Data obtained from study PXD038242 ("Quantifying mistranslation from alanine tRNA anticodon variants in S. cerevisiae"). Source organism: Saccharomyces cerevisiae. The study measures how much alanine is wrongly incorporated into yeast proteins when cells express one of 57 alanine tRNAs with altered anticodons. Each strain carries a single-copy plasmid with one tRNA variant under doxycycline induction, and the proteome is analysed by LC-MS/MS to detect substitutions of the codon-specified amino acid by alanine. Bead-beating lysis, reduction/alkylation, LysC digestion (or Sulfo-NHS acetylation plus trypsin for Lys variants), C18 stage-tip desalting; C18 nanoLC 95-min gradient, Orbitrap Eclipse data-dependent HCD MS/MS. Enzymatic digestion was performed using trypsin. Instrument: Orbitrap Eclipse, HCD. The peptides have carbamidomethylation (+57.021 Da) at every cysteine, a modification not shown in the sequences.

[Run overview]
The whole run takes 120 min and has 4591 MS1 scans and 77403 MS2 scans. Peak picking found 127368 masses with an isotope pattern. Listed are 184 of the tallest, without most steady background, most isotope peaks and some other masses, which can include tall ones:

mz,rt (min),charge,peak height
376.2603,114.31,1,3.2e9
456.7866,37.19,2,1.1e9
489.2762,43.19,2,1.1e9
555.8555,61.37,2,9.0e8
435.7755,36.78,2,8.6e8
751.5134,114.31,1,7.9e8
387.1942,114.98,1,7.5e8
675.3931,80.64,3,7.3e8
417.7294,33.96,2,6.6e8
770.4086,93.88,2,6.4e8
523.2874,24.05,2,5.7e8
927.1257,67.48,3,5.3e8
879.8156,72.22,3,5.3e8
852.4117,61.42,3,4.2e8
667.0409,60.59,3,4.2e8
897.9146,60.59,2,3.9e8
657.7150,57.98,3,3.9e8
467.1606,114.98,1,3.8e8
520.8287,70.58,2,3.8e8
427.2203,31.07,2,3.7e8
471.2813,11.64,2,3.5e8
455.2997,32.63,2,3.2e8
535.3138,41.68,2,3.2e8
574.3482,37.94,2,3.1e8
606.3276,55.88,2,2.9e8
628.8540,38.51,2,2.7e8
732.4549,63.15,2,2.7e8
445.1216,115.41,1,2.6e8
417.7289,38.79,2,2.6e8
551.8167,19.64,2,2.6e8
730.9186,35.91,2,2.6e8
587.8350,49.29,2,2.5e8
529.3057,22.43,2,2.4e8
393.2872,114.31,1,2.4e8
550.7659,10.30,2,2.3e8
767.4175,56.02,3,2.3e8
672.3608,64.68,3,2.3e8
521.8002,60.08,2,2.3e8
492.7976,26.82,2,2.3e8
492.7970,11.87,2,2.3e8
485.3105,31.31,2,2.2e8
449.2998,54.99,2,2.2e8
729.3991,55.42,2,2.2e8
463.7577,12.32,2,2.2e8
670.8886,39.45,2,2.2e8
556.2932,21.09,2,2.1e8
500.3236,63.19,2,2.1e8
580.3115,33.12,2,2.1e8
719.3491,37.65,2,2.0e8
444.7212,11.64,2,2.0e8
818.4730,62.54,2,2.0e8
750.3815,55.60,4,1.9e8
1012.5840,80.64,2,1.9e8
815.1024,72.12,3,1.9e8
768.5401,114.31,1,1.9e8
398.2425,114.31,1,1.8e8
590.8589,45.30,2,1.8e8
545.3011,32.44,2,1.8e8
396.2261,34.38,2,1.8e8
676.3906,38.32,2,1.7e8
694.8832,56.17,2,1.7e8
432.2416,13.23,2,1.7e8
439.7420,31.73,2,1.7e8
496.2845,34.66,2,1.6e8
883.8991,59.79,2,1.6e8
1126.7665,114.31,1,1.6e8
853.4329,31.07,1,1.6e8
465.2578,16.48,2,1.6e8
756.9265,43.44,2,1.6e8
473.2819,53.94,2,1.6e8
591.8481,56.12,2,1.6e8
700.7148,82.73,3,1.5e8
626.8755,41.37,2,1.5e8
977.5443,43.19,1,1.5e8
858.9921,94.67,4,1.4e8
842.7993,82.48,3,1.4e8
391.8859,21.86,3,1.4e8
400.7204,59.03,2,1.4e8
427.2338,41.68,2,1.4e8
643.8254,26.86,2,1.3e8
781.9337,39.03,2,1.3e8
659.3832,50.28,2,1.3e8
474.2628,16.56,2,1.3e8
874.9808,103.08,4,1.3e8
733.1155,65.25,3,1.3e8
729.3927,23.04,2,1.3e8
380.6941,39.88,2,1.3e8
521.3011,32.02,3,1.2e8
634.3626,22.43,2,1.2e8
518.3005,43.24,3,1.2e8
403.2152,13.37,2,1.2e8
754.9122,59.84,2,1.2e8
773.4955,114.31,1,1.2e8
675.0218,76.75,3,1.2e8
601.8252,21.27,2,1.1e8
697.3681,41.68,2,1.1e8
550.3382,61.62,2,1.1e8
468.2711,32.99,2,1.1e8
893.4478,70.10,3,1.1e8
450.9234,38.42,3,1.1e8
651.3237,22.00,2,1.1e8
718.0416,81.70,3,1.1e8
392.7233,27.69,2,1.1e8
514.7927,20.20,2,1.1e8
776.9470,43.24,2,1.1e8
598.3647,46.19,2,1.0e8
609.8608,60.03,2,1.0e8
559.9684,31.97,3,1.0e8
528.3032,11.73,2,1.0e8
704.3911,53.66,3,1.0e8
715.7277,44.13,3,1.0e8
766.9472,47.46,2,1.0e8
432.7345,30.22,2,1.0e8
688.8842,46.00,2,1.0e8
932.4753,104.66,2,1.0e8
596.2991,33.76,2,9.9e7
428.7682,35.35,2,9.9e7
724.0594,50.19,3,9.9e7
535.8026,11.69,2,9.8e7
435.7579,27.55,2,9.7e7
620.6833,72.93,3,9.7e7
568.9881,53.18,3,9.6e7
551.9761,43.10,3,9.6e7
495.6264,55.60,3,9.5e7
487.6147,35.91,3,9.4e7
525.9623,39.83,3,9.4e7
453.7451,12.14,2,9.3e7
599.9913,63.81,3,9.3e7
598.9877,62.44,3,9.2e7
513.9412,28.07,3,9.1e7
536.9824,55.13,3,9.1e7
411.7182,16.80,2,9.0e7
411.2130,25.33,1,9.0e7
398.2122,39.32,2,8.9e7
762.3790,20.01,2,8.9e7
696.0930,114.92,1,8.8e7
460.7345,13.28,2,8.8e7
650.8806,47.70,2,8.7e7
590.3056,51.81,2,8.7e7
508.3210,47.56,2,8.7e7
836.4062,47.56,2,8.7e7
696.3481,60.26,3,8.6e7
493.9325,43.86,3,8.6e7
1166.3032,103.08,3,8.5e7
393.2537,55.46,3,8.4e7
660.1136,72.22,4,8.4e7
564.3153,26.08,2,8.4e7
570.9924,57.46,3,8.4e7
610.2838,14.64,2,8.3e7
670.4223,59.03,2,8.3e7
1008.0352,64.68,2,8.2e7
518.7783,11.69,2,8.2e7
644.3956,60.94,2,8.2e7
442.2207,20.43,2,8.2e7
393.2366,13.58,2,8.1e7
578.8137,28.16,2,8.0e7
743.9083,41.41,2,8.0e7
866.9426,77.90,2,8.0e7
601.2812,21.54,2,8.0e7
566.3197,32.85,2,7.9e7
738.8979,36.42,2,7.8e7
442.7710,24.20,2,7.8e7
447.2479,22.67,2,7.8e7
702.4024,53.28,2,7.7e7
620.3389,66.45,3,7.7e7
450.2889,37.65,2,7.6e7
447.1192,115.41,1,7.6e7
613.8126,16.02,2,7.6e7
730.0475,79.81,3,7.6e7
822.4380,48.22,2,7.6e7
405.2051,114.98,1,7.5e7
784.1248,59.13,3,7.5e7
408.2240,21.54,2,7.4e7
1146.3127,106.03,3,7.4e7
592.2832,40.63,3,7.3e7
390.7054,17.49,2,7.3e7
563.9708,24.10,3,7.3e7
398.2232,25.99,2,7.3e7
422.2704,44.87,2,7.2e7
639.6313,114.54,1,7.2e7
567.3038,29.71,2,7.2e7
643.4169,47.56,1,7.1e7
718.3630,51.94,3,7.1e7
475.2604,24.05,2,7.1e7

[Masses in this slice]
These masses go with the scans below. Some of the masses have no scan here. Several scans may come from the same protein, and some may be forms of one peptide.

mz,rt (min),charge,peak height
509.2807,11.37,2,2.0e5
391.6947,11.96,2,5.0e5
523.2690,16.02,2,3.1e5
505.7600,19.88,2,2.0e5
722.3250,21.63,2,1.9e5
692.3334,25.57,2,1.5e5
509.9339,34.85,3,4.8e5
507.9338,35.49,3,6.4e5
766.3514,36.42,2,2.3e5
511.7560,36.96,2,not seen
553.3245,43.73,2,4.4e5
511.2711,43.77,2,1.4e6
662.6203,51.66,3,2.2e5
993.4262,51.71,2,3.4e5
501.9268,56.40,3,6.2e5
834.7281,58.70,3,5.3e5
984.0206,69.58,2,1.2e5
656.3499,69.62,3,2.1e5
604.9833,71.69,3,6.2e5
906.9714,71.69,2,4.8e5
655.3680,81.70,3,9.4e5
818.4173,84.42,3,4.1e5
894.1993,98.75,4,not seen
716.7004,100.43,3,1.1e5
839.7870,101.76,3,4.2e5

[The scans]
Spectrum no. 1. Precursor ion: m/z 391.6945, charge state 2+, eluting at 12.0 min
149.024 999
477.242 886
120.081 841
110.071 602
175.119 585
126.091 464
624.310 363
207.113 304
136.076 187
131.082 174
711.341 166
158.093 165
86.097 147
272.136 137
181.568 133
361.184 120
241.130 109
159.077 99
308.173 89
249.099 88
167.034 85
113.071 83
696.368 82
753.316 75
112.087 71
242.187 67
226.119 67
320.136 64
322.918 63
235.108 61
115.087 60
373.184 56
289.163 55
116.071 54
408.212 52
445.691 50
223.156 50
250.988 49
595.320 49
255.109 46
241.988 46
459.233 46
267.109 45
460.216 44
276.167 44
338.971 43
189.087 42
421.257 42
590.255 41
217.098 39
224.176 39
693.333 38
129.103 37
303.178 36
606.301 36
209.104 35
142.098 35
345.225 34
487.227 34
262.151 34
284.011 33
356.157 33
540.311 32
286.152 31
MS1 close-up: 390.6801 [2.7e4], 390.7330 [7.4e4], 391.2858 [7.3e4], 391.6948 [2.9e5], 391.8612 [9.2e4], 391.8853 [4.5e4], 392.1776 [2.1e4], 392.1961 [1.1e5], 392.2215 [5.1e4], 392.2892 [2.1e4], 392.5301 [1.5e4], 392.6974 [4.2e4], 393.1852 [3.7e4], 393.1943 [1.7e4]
Best hit: ASFSTNR (high)
Fragment matches:
imm R-NH3: 112.09
imm F: 120.08
a2: 131.08
y1-NH3: 158.09
b2: 159.08
y1: 175.12
internal-ST: 189.09
internal-SF-CO: 207.11
internal-SF-H2O: 217.10
internal-SF: 235.11
y2-NH3: 272.14
y2: 289.16
y3-NH3: 373.18
y4-H2O: 459.23
y4-NH3: 460.22
y4: 477.24
b6-H2O: 590.26
y5-H2O: 606.30
y5: 624.31
y6-H2O: 693.33
y6: 711.34

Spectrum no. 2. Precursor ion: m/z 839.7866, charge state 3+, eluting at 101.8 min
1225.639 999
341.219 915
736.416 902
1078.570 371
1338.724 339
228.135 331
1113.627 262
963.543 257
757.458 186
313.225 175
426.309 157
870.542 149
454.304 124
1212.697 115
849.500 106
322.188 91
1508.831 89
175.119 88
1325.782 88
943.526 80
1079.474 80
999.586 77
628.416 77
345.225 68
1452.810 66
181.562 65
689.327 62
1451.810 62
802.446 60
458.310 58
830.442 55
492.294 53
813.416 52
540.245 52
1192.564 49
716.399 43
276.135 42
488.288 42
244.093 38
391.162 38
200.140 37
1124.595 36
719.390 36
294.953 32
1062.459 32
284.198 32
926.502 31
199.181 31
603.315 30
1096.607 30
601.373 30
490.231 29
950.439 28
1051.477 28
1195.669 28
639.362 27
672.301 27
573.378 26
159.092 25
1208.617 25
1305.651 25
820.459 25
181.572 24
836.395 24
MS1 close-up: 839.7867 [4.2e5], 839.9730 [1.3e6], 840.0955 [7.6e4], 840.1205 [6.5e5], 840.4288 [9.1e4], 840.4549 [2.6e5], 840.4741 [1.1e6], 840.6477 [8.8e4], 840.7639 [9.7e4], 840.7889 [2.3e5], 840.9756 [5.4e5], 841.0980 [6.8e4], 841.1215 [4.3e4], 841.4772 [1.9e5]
Best hit: FQEQGVFNEILVNEIEK(ac)IK(ac)R (high)
Fragment matches:
y1: 175.12
b2: 276.14
y2: 345.23
internal-FNE: 391.16
internal-K(ac)IK(ac): 454.30
y3: 458.31
internal-VFNE: 490.23
y4: 628.42
b6-NH3: 672.30
b6: 689.33
y5: 757.46
b7: 836.40
y6: 870.54
b8: 950.44
y7: 999.59
b9-NH3: 1062.46
b9: 1079.47
y8-NH3: 1096.61
y8: 1113.63
b10: 1192.56
y9-NH3: 1195.67
y9: 1212.70
b11: 1305.65
y10: 1325.78

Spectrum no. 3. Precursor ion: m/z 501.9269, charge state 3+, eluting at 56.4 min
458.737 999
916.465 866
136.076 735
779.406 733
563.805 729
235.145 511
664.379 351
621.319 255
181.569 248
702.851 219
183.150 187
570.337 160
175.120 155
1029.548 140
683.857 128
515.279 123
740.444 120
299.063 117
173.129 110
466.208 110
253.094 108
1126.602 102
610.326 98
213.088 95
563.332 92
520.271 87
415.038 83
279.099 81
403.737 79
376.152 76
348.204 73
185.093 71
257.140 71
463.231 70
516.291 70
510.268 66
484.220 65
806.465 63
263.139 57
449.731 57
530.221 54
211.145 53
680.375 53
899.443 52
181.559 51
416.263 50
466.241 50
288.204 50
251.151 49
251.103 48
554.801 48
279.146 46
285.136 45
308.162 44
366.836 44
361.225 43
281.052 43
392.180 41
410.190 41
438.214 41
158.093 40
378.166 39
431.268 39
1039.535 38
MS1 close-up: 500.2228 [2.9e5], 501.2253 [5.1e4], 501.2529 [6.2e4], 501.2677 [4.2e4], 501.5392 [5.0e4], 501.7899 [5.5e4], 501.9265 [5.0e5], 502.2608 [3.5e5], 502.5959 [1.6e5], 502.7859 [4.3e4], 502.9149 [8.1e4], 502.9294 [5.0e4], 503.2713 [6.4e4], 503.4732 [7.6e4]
Best hit: VYDPIHDTFQLR (very high)
Fragment matches:
imm Y: 136.08
y1-NH3: 158.09
y1: 175.12
internal-PI-CO: 183.15
internal-DP-CO: 185.09
internal-PI: 211.15
internal-DP: 213.09
a2: 235.15
internal-YD-CO: 251.10
internal-IH: 251.15
internal-HD: 253.09
b2: 263.14
internal-YD: 279.10
y2: 288.20
internal-PIH: 348.20
internal-YDP: 376.15
b3: 378.17
y3: 416.26
y7-H2O++: 449.73
y7++: 458.74
internal-DPIH: 463.23
y8++: 515.28
y9-H2O++: 554.80
y4: 563.33
y9++: 563.81
y10++: 621.32
y5: 664.38
y11++: 702.85
y6: 779.41
y7-NH3: 899.44
y7: 916.47
y8: 1029.55
y9: 1126.60

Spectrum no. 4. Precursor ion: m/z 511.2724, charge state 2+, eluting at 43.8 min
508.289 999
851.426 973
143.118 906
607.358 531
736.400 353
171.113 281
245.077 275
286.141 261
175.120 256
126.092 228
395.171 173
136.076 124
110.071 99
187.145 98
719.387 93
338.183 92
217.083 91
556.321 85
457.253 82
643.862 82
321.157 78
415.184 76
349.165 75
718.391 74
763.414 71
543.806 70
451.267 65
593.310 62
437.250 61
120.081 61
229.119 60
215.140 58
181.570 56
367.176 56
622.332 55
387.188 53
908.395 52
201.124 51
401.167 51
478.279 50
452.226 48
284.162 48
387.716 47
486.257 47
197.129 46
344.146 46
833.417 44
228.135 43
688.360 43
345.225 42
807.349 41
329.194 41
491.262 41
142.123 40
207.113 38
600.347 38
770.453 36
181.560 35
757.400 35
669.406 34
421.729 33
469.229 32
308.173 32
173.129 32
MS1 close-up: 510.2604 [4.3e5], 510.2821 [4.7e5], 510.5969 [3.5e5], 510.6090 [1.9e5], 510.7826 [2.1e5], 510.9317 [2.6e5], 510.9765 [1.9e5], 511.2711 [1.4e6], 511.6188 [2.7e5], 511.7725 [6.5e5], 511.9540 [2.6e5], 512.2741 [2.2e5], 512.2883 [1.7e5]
Best hit: GLDEVGLYR (very high)
Fragment matches:
imm Y: 136.08
a2: 143.12
b2: 171.11
y1: 175.12
internal-LD-CO: 201.12
internal-DE-CO: 217.08
internal-LD: 229.12
internal-DE: 245.08
b3: 286.14
y2-NH3: 321.16
y2: 338.18
internal-DEV: 344.15
a4: 387.19
internal-DEVG: 401.17
b4: 415.18
y3: 451.27
y4-NH3: 491.26
y4: 508.29
y5: 607.36
y6-H2O: 718.39
y6: 736.40
y7-H2O: 833.42
y7: 851.43

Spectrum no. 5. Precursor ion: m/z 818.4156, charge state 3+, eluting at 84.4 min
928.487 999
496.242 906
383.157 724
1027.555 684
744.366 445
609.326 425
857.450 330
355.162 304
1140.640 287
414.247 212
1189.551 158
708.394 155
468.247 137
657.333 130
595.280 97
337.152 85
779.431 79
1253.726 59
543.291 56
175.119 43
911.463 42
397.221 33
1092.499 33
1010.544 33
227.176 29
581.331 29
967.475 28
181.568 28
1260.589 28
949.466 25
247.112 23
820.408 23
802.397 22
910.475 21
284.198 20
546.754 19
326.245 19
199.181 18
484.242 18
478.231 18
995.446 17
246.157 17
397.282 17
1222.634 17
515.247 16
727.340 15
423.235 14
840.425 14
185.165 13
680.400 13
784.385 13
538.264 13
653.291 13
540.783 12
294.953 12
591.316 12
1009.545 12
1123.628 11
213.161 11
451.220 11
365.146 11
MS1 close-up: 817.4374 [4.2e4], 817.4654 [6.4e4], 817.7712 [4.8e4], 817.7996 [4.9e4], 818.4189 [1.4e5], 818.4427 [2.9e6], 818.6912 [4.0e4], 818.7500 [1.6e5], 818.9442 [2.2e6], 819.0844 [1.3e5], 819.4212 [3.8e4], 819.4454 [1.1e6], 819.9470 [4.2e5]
Best hit: TSK(ac)STSSVFILAPPNLDDDFTR (moderate) / (ac)-TSKSTSSVFILAPPNLDDDFTR (very low)
These differ only in where the modification sits.
Fragment matches for the first candidate:
y1: 175.12
y3: 423.24
b9++: 484.24
y4: 538.26
b10++: 540.78
y9++: 546.75
y10++: 595.28
y5: 653.29
b8-H2O: 802.40
b8: 820.41
y16++: 910.48
b9-H2O: 949.47
b9: 967.48
y8: 995.45
y9: 1092.50
y10: 1189.55
y11: 1260.59

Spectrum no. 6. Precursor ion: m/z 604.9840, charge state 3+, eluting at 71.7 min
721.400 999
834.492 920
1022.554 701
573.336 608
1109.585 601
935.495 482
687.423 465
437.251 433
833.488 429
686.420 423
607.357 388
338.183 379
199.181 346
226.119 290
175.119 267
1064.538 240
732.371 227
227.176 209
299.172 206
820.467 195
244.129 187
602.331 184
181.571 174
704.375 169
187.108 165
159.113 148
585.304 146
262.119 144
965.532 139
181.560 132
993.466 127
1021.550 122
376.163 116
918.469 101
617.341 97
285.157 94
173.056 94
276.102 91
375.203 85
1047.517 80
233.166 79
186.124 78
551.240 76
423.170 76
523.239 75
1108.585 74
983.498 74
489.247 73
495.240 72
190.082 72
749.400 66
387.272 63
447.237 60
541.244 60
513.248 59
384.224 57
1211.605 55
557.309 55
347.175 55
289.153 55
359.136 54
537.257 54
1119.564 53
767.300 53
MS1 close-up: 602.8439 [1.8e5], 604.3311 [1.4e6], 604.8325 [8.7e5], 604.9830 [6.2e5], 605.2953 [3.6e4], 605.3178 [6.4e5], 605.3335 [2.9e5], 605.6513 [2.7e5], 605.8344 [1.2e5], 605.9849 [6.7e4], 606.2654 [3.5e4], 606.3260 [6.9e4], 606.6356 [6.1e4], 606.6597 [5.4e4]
Best hit: ILFNNFEDVNK(ac)VYR (very high)
Fragment matches:
y1: 175.12
a2: 199.18
b2: 227.18
y2: 338.18
internal-LFN: 375.20
internal-FNN: 376.16
internal-VNK(ac): 384.22
y3: 437.25
internal-LFNN: 489.25
b5-NH3: 585.30
b5: 602.33
y4: 607.36
y5-NH3: 704.38
y5: 721.40
b6-NH3: 732.37
b6: 749.40
y6: 820.47
y7-NH3: 918.47
y7: 935.50
b8: 993.47
y8-NH3: 1047.52
y8: 1064.54
y9: 1211.61

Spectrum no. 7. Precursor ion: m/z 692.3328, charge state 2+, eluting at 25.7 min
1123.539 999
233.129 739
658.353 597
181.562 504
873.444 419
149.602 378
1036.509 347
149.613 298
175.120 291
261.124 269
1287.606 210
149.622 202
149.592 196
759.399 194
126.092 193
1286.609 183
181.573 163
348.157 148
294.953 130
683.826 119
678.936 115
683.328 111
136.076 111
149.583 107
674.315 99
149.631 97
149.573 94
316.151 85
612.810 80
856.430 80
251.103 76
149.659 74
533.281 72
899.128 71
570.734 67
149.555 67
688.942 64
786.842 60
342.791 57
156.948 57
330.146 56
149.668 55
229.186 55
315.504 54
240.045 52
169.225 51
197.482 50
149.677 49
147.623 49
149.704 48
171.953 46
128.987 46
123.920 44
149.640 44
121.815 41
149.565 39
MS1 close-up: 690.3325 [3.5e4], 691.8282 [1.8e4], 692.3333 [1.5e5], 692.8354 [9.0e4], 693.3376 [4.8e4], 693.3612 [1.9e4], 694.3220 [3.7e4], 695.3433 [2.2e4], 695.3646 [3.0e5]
Best hit: PYSYNTPTK(ac)DR (very high)
Fragment matches:
imm K(ac)-NH3: 126.09
imm Y: 136.08
y1: 175.12
a2: 233.13
internal-YS: 251.10
b2: 261.12
b3-H2O: 330.15
b3: 348.16
y5: 658.35
prec-H2O++: 683.33
prec-NH3++: 683.83
y6: 759.40
y7: 873.44
y8: 1036.51
y9: 1123.54
y10: 1286.61
y10 isotope: 1287.61

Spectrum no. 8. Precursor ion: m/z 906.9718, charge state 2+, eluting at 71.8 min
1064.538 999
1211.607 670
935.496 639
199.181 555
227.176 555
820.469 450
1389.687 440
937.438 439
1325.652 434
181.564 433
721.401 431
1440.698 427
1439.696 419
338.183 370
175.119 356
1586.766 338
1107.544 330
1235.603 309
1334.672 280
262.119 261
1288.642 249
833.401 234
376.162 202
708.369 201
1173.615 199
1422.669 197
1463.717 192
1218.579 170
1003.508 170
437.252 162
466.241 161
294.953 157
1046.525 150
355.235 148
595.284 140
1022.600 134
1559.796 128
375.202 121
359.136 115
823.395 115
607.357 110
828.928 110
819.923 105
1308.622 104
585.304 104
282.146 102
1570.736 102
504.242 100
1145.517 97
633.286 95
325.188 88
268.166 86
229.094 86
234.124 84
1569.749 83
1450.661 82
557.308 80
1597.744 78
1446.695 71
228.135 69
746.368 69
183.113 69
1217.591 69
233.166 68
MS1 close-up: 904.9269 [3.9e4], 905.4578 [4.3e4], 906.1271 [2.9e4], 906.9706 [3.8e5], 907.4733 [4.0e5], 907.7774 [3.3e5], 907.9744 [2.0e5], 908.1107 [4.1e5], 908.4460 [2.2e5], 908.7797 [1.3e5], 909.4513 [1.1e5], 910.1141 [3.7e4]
Same neutral mass as scan 6, in a different charge state and at about the same time. Recurring here: scan 6's y2, y3, y4, y5, y6, y7, y8 and y9.
Best hit: ILFNNFEDVNK(ac)VYR (very high)
Fragment matches:
y1: 175.12
a2: 199.18
b2: 227.18
internal-NN: 229.09
internal-FN-CO: 234.12
internal-FN: 262.12
y2: 338.18
internal-LFN: 375.20
internal-FNN: 376.16
y3: 437.25
b5-NH3: 585.30
y4: 607.36
y5: 721.40
y6: 820.47
y7: 935.50
y8-H2O: 1046.53
y8: 1064.54
y9: 1211.61
y10-NH3: 1308.62
y10: 1325.65
y11-NH3: 1422.67
y11: 1439.70
y11 isotope: 1440.70
y12-NH3: 1569.75
y12: 1586.77

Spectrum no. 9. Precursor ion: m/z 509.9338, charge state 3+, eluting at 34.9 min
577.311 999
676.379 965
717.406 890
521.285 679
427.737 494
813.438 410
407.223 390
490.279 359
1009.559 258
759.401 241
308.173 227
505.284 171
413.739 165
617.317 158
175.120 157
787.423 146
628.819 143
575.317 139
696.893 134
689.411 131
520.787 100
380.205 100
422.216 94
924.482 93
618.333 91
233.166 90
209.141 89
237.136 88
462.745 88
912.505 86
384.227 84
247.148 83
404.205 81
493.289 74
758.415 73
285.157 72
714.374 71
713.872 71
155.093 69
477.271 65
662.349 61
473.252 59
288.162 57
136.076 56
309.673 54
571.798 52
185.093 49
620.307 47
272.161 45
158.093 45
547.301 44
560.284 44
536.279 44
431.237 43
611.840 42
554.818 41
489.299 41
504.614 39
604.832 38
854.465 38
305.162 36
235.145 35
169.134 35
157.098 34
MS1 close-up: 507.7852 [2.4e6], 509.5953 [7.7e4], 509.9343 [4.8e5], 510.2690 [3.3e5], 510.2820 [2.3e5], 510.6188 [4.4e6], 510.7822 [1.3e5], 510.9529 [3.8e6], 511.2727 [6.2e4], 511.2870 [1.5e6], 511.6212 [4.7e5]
Best hit: TK(ac)NAFHK(ac)WQQR (low)
Fragment matches:
y1-NH3: 158.09
y1: 175.12
b3-NH3++: 185.09
b2: 272.16
y3: 431.24
y6++: 462.75
y7++: 536.28
y8++: 571.80
y4: 617.32
y9-NH3++: 620.31
y9++: 628.82
y10++: 713.87
y10++ isotope: 714.37
y5: 787.42
y6: 924.48

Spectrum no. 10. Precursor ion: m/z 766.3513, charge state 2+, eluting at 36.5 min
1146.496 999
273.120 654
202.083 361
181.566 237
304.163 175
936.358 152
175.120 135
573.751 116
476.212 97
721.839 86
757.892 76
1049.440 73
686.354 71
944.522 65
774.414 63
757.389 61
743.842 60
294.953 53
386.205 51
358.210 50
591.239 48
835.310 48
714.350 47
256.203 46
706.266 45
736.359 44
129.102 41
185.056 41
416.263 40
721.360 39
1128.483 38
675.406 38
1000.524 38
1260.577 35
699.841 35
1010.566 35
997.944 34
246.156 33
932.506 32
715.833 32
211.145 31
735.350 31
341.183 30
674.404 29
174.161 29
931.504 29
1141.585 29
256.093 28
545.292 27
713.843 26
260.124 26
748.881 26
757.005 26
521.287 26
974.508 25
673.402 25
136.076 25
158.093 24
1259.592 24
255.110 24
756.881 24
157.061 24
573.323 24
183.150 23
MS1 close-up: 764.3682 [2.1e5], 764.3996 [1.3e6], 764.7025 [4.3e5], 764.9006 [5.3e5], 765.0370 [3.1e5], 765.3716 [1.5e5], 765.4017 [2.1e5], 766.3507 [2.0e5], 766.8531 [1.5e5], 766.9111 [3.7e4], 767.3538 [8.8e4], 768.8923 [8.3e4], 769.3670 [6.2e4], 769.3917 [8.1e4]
Best hit: SNALPLTEDDGDER (very high)
Fragment matches:
y1-NH3: 158.09
y1: 175.12
internal-LP-CO: 183.15
b2-NH3: 185.06
b2: 202.08
internal-LP: 211.15
b3-H2O: 255.11
b3-NH3: 256.09
b3: 273.12
y2: 304.16
a4: 358.21
b4: 386.21
y4: 476.21
y10++: 573.75
y5: 591.24
y6: 706.27
y7: 835.31
y8: 936.36
y9: 1049.44
y10-H2O: 1128.48
y10: 1146.50

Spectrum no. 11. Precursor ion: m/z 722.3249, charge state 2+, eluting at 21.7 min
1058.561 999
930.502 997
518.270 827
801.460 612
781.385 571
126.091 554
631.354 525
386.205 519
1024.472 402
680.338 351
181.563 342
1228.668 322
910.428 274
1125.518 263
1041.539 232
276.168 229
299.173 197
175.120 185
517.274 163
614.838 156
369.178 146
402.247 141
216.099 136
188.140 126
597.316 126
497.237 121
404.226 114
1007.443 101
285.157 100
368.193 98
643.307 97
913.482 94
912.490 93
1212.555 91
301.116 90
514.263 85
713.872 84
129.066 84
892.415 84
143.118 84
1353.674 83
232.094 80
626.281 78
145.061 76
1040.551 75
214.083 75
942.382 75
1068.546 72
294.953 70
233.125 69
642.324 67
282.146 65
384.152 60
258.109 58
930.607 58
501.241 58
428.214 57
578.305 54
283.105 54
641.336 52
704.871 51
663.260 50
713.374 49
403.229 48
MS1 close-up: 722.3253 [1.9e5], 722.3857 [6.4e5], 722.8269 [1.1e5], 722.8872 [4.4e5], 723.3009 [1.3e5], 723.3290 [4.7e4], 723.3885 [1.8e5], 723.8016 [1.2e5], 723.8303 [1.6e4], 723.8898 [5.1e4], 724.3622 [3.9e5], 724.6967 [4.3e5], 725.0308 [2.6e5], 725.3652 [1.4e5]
Best hit: SGSSTNETYDNLR (very high)
Fragment matches:
b2: 145.06
y1: 175.12
b3-H2O: 214.08
b3: 232.09
b4-H2O: 301.12
y3: 402.25
y4: 517.27
b7: 663.26
y5: 680.34
y6: 781.39
y7-H2O: 892.42
y7: 910.43
y8-NH3: 1007.44
y8: 1024.47
y9: 1125.52
y10: 1212.56

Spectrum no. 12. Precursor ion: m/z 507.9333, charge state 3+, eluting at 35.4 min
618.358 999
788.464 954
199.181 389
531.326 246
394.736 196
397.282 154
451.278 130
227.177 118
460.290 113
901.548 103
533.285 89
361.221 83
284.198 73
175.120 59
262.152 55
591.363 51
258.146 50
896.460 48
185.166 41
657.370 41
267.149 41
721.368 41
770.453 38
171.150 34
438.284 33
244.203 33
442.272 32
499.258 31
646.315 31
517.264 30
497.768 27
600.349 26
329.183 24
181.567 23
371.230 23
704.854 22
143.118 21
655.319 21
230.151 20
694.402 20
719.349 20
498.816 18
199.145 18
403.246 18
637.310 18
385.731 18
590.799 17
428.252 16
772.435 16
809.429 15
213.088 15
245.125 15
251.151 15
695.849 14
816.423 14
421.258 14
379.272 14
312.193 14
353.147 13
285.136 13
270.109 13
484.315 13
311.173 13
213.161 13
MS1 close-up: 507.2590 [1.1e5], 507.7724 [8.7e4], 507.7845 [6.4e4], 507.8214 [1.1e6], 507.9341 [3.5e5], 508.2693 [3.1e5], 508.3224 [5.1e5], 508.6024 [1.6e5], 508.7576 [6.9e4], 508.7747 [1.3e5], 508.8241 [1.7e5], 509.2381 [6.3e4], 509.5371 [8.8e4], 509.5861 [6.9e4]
Best hit: HLK(ac)K(ac)PDGEPFNR (very low)
Fragment matches:
imm K(ac): 143.12
y1: 175.12
b2: 251.15
y4++: 267.15
b3-H2O: 403.25
b3: 421.26
y4: 533.29
b4: 591.36
y6: 719.35

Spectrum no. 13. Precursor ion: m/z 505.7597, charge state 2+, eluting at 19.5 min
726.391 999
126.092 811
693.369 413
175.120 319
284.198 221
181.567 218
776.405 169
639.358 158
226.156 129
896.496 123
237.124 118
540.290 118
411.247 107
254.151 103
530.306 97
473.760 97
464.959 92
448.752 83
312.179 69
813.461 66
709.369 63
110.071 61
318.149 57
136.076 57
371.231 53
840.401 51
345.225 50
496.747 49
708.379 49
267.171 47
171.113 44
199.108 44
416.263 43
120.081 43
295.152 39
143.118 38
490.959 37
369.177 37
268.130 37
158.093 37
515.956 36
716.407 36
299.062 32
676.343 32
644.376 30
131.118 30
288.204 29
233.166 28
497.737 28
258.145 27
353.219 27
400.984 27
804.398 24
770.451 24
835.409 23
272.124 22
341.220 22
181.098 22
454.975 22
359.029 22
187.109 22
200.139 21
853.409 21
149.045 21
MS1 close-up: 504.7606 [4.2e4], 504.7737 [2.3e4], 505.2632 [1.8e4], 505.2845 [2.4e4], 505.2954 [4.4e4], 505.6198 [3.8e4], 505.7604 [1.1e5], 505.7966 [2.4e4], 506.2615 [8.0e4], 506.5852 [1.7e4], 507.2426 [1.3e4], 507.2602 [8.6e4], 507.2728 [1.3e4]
Best hit: K(ac)M(ox)YNQLR (very high)
Fragment matches:
imm K(ac)-NH3: 126.09
imm Y: 136.08
a1: 143.12
y1-NH3: 158.09
y1: 175.12
b2-CH4SO: 254.15
y2: 288.20
b2: 318.15
y3: 416.26
prec-CH4SO++: 473.76
y4: 530.31
y5-NH3: 676.34
y5: 693.37
y6-CH4SO: 776.41
y6: 840.40

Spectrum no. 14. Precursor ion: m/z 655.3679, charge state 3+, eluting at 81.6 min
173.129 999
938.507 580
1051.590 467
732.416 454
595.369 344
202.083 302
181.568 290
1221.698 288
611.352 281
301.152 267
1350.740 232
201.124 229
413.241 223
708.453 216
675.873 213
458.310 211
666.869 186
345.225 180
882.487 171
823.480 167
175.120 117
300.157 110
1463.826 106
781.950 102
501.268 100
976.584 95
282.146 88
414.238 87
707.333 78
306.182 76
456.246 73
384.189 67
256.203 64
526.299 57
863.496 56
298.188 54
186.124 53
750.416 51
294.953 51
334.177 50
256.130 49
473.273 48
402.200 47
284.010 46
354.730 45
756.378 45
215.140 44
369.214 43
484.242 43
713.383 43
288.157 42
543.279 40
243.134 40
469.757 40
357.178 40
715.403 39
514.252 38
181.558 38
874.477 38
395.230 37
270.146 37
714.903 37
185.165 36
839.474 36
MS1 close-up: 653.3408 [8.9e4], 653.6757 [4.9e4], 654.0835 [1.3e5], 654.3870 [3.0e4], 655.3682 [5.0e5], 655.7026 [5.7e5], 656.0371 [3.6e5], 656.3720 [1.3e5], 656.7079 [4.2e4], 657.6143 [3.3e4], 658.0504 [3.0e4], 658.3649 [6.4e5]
Best hit: SISNVLEK(ac)IDDIHIK(ac)R (high)
Fragment matches:
a2: 173.13
y1: 175.12
b2: 201.12
internal-SN: 202.08
internal-LE-CO: 215.14
internal-LE: 243.13
b3-H2O: 270.15
internal-EK(ac)-H2O: 282.15
b3: 288.16
y4++: 298.19
internal-EK(ac): 300.16
internal-SNV: 301.15
y2: 345.23
y5++: 354.73
b4-H2O: 384.19
internal-LEK(ac)-H2O: 395.23
b4: 402.20
internal-LEK(ac): 413.24
internal-ISNV: 414.24
internal-NVLE: 456.25
y3: 458.31
y7++: 469.76
a5: 473.27
b5-NH3: 484.24
b5: 501.27
internal-K(ac)IDD: 514.25
y8++: 526.30
y4: 595.37
y9++: 611.35
y10-H2O++: 666.87
y10++: 675.87
y5: 708.45
y11++: 732.42
y12++: 781.95
y6: 823.48
y14++: 882.49
y7: 938.51
y8: 1051.59
y9: 1221.70
y10: 1350.74
y11: 1463.83

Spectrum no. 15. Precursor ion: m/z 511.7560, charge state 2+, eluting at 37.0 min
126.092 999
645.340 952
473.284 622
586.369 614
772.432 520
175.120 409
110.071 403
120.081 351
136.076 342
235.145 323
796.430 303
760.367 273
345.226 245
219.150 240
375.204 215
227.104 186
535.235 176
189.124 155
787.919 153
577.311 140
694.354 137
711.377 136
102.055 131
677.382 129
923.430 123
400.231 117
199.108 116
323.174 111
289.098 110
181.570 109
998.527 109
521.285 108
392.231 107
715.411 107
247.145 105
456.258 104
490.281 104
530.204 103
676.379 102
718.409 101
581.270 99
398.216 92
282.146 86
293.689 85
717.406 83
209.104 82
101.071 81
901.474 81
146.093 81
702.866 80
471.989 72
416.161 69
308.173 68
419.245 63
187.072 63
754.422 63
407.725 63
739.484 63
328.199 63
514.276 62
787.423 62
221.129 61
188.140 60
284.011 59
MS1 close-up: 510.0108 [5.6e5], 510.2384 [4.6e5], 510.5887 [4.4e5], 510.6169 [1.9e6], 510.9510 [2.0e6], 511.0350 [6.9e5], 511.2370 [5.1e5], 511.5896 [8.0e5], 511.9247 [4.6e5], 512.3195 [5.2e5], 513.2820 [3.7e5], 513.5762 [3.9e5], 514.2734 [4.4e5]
Best hit: VYDPEIMR (very high)
Fragment matches:
imm E: 102.06
imm Y: 136.08
y1: 175.12
a2: 235.15
y5++: 323.17
y3: 419.25
y5: 645.34
y6: 760.37
y7: 923.43

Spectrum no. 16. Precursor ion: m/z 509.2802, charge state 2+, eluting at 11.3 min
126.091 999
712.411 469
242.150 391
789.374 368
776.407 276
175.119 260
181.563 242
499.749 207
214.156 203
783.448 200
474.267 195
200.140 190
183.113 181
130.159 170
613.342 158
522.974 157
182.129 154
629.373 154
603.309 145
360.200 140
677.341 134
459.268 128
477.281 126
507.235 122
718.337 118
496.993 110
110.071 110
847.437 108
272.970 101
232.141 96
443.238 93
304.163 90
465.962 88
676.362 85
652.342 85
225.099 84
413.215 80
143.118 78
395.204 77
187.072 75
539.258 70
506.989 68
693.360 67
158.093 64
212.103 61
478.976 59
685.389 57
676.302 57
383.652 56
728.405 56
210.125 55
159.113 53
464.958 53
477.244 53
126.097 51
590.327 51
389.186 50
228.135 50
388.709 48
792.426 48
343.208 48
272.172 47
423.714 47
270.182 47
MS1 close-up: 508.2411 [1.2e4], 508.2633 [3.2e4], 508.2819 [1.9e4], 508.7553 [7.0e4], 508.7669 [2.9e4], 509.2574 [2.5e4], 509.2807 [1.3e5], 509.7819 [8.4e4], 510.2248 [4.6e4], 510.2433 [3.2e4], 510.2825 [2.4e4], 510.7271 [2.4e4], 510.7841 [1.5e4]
Best hit: K(ac)AM(ox)K(ac)VQGR (high)
Fragment matches:
imm K(ac)-NH3: 126.09
a1: 143.12
y1-NH3: 158.09
y1: 175.12
a2: 214.16
y2: 232.14
b2: 242.15
y3: 360.20
y6++: 388.71
b3: 389.19
b7-H2O++: 413.22
y4: 459.27
prec-CH4SO++: 477.28
y5: 629.37
y6-CH4SO: 712.41
y6: 776.41
y7-CH4SO: 783.45

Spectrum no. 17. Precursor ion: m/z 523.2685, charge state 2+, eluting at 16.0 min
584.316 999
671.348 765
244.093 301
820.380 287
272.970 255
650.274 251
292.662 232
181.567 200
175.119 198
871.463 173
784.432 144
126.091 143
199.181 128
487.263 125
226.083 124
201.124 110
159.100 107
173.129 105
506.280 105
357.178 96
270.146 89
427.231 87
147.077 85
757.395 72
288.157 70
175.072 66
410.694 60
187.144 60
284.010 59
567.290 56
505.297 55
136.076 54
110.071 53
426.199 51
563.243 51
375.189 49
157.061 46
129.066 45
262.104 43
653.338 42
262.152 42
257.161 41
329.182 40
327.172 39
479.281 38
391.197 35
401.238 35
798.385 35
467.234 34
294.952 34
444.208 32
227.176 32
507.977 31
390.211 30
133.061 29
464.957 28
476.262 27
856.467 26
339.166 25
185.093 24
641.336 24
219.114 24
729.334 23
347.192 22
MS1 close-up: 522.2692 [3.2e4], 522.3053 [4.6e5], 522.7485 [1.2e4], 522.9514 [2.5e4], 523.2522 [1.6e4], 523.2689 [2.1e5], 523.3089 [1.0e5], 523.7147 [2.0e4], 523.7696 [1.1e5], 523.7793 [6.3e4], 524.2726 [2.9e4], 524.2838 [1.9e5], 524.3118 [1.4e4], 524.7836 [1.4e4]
Best hit: SSSLSPPQSR (very high)
Fragment matches:
a2: 147.08
b2-H2O: 157.06
internal-SL-CO: 173.13
b2: 175.07
y1: 175.12
internal-SP: 185.09
internal-SL: 201.12
b3-H2O: 244.09
b3: 262.10
y2: 262.15
internal-SSL-H2O: 270.15
internal-SSL: 288.16
y5++: 292.66
y6-H2O++: 327.17
a4: 347.19
b4-H2O: 357.18
b4: 375.19
y3: 390.21
y8-H2O++: 427.23
b5-H2O: 444.21
y4: 487.26
y5-NH3: 567.29
y5: 584.32
y6-H2O: 653.34
y6: 671.35
y7: 784.43
y8: 871.46

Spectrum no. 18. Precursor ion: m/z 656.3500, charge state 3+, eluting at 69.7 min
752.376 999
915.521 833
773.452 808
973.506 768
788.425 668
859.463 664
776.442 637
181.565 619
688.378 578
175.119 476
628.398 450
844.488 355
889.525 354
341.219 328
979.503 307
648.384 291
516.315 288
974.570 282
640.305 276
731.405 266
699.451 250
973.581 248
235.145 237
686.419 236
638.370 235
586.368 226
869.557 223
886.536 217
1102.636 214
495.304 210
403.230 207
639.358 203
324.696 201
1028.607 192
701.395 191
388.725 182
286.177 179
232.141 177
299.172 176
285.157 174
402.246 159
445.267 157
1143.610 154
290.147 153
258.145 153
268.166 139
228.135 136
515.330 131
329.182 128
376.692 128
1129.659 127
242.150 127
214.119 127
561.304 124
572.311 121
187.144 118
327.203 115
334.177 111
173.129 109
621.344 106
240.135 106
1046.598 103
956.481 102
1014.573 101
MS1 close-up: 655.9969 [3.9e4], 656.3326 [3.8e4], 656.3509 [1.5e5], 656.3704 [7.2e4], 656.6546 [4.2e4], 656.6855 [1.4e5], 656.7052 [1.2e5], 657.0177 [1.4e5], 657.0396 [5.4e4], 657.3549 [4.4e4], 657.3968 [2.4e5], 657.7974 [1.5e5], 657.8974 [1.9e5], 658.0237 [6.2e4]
Best hit: YVGAK(ac)SCSVSISK(ac)ILDR (high)
Fragment matches:
y1: 175.12
a2: 235.15
y2: 290.15
y3: 403.23
y4: 516.32
b5: 561.30
y5: 686.42
y6: 773.45
y7: 886.54

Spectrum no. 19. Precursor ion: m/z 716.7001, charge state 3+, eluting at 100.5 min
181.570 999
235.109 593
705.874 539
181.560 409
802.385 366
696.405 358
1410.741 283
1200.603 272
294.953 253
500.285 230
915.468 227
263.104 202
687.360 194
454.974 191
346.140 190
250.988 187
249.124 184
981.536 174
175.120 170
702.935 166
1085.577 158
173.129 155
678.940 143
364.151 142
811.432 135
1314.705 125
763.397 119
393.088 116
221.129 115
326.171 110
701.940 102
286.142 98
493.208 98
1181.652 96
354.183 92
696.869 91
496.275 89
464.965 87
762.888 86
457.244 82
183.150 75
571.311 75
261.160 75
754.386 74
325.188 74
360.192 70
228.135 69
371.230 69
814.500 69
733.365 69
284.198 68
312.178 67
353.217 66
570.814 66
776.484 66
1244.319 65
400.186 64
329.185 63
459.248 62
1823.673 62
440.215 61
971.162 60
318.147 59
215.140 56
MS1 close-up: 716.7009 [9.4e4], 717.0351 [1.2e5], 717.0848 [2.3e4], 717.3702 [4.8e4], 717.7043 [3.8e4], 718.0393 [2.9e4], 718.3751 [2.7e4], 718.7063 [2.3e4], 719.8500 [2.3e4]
Best hit: DFTFLNPLDK(ac)IDLDFHR (very high)
Fragment matches:
y1: 175.12
a2: 235.11
b2: 263.10
y2: 312.18
internal-LNP: 325.19
internal-PLD: 326.17
b3-H2O: 346.14
b3: 364.15
internal-NPLD: 440.22
y3: 459.25
b4-H2O: 493.21
internal-PLDK(ac): 496.28
y5: 687.36
y11-H2O++: 696.87
y11++: 705.87
y12-NH3++: 754.39
y6: 802.39
y7: 915.47
y8: 1085.58
y9: 1200.60
y11: 1410.74

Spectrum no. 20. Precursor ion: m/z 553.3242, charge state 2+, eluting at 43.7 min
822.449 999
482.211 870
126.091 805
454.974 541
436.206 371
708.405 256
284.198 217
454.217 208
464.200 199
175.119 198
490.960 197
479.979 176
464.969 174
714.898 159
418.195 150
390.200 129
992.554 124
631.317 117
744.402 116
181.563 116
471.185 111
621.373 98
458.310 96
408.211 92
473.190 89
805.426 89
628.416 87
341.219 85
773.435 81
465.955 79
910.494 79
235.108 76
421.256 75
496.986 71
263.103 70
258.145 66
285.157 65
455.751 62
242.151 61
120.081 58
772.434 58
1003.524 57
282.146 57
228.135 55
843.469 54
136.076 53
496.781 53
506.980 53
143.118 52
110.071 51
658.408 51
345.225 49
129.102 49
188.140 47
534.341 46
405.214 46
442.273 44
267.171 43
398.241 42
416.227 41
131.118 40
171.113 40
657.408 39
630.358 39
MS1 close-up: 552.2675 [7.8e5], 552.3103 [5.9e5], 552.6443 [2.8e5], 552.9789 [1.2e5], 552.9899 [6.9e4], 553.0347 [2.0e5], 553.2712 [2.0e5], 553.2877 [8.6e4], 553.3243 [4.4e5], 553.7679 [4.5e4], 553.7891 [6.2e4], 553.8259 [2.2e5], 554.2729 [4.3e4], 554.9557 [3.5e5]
Best hit: LK(ac)NSSIFVR (very high)
Fragment matches:
imm F: 120.08
imm K(ac)-NH3: 126.09
imm K(ac): 143.12
y1: 175.12
b2-NH3: 267.17
b2: 284.20
b3: 398.24
y3: 421.26
y8++: 496.78
y4: 534.34
y5: 621.37
y6: 708.41
y7-NH3: 805.43
y7: 822.45
y8: 992.55

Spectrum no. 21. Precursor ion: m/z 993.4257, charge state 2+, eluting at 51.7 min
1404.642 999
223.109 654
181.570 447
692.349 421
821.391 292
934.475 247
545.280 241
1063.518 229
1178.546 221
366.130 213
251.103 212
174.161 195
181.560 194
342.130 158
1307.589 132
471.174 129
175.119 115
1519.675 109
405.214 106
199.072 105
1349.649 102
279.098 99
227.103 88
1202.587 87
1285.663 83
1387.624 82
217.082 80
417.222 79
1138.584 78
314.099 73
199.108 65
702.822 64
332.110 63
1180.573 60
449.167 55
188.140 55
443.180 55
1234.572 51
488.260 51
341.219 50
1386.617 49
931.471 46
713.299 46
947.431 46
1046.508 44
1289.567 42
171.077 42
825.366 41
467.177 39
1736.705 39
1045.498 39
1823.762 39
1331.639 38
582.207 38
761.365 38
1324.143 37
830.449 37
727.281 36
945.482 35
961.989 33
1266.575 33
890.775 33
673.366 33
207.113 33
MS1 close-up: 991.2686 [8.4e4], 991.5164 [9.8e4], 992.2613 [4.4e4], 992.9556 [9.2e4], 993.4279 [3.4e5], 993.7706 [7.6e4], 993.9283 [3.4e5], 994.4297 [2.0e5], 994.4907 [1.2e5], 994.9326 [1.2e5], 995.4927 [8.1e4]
Best hit: SYDTDPEDELEFGANQR (very high)
Fragment matches:
y1: 175.12
internal-DT-H2O: 199.07
internal-PE-CO: 199.11
internal-DT: 217.08
a2: 223.11
internal-PE: 227.10
b2: 251.10
internal-YD: 279.10
internal-DTD-H2O: 314.10
internal-DTD: 332.11
internal-DPE: 342.13
b3: 366.13
y3: 417.22
internal-TDPE: 443.18
b4-H2O: 449.17
b4: 467.18
internal-PEDE: 471.17
y4: 488.26
y5: 545.28
b5: 582.21
y6: 692.35
y12++: 702.82
internal-PEDELE: 713.30
y7: 821.39
y8: 934.48
y9: 1063.52
y10: 1178.55
y11-H2O: 1289.57
y11: 1307.59
y12-NH3: 1387.62
y12: 1404.64
y13: 1519.68

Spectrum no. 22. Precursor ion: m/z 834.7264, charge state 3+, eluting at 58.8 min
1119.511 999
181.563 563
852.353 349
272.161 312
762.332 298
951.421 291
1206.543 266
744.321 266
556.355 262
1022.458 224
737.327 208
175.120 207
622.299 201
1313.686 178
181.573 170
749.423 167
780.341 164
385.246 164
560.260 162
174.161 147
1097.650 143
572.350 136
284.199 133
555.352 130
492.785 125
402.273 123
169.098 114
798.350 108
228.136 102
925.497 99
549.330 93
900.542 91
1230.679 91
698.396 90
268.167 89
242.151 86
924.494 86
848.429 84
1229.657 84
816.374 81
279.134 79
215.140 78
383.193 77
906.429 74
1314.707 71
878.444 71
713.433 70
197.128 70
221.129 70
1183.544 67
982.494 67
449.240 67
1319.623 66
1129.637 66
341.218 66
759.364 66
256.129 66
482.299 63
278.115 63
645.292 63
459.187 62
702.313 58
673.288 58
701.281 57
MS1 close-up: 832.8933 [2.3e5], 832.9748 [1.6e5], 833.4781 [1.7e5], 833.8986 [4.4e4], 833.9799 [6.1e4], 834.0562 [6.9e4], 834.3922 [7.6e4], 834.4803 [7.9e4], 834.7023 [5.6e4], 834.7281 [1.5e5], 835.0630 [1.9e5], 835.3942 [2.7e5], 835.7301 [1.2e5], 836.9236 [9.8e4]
Best hit: LTNNSTQFYNISPAVDDSMTQR (very high)
Fragment matches:
y1: 175.12
b2-H2O: 197.13
b2: 215.14
internal-SPA: 256.13
internal-PAV: 268.17
internal-PAVD: 383.19
y10++: 560.26
y5: 622.30
y6: 737.33
b7: 759.36
y7: 852.35
a8: 878.44
b8: 906.43
y8: 951.42
y9: 1022.46
y10: 1119.51
b10: 1183.54
y11: 1206.54
y12: 1319.62

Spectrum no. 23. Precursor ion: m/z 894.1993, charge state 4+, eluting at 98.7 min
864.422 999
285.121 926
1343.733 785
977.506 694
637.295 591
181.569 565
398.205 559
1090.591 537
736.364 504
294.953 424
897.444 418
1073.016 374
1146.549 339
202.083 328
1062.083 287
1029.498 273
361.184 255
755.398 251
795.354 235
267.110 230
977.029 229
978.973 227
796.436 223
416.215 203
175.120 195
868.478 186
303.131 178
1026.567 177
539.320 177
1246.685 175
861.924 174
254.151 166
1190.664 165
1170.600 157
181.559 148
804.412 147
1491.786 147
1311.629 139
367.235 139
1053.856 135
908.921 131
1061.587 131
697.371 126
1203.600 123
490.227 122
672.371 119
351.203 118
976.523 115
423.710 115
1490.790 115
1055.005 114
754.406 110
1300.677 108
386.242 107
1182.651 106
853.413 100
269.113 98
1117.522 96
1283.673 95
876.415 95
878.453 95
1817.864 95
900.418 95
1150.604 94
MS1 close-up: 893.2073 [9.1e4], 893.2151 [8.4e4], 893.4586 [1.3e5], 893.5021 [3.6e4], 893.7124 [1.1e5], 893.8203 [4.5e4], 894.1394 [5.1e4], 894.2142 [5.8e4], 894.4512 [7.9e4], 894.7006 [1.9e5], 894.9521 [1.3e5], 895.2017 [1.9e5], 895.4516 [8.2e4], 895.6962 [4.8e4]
Best hit: none found

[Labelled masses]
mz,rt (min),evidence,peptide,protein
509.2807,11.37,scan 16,K(ac)AM(ox)K(ac)VQGR,BAP3
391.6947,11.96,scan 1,ASFSTNR,BEM2
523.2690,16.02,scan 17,SSSLSPPQSR,BEM2
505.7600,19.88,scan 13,K(ac)M(ox)YNQLR,DBF2
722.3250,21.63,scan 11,SGSSTNETYDNLR,DBF2
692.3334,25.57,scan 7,PYSYNTPTK(ac)DR,SAC7
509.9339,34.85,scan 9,TK(ac)NAFHK(ac)WQQR (only a guess),"BEM2, if the peptide is right"
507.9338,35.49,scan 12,HLK(ac)K(ac)PDGEPFNR (only a guess),"IES1, if the peptide is right"
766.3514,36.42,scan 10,SNALPLTEDDGDER,SAC7
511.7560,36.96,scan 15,VYDPEIMR,BAP3
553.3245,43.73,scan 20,LK(ac)NSSIFVR,BAP3
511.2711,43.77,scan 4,GLDEVGLYR,BEM2
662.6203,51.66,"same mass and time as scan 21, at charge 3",SYDTDPEDELEFGANQR,IES1
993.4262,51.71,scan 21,SYDTDPEDELEFGANQR,IES1
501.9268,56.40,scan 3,VYDPIHDTFQLR,IES1
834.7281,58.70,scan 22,LTNNSTQFYNISPAVDDSMTQR,BEM2
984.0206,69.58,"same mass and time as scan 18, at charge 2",YVGAK(ac)SCSVSISK(ac)ILDR,BEM2
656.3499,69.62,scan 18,YVGAK(ac)SCSVSISK(ac)ILDR,BEM2
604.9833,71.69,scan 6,ILFNNFEDVNK(ac)VYR,BEM2
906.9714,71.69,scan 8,ILFNNFEDVNK(ac)VYR,BEM2
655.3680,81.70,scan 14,SISNVLEK(ac)IDDIHIK(ac)R,BEM2
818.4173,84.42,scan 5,TSK(ac)STSSVFILAPPNLDDDFTR (site uncertain),BEM2
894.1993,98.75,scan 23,unknown,-
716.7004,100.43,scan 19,DFTFLNPLDK(ac)IDLDFHR,BAP3
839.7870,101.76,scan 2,FQEQGVFNEILVNEIEK(ac)IK(ac)R,BEM2

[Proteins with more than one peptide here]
- Scans 1, 2, 4, 5, 6, 8, 14, 17, 18 and 22: 9 peptides of GTPase-activating protein BEM2/IPL2 (BEM2, P39960). These scans cover residues 166-175, 484-505, 740-761, 1174-1190, 1584-1599, 1688-1701, 1717-1736, 1812-1818 and 1995-2003 of its 2167 residues. Scan 9 may belong here too.
- Scans 3 and 21: 2 peptides of Ino eighty subunit 1 (IES1, P43579). These scans cover residues 5-16 and 443-459 of its 692 residues. Scan 12 may belong here too.
- Scans 7 and 10: 2 peptides of GTPase-activating protein SAC7 (SAC7, P17121). These scans cover residues 68-78 and 617-630 of its 654 residues.
- Scans 11 and 13: 2 peptides of Cell cycle protein kinase DBF2 (DBF2, P22204). These scans cover residues 359-365 and 416-428 of its 572 residues.
- Scans 15, 16, 19 and 20: 4 peptides of Valine amino-acid permease (BAP3, P41815). These scans cover residues 476-483, 555-571, 573-580 and 590-598 of its 604 residues.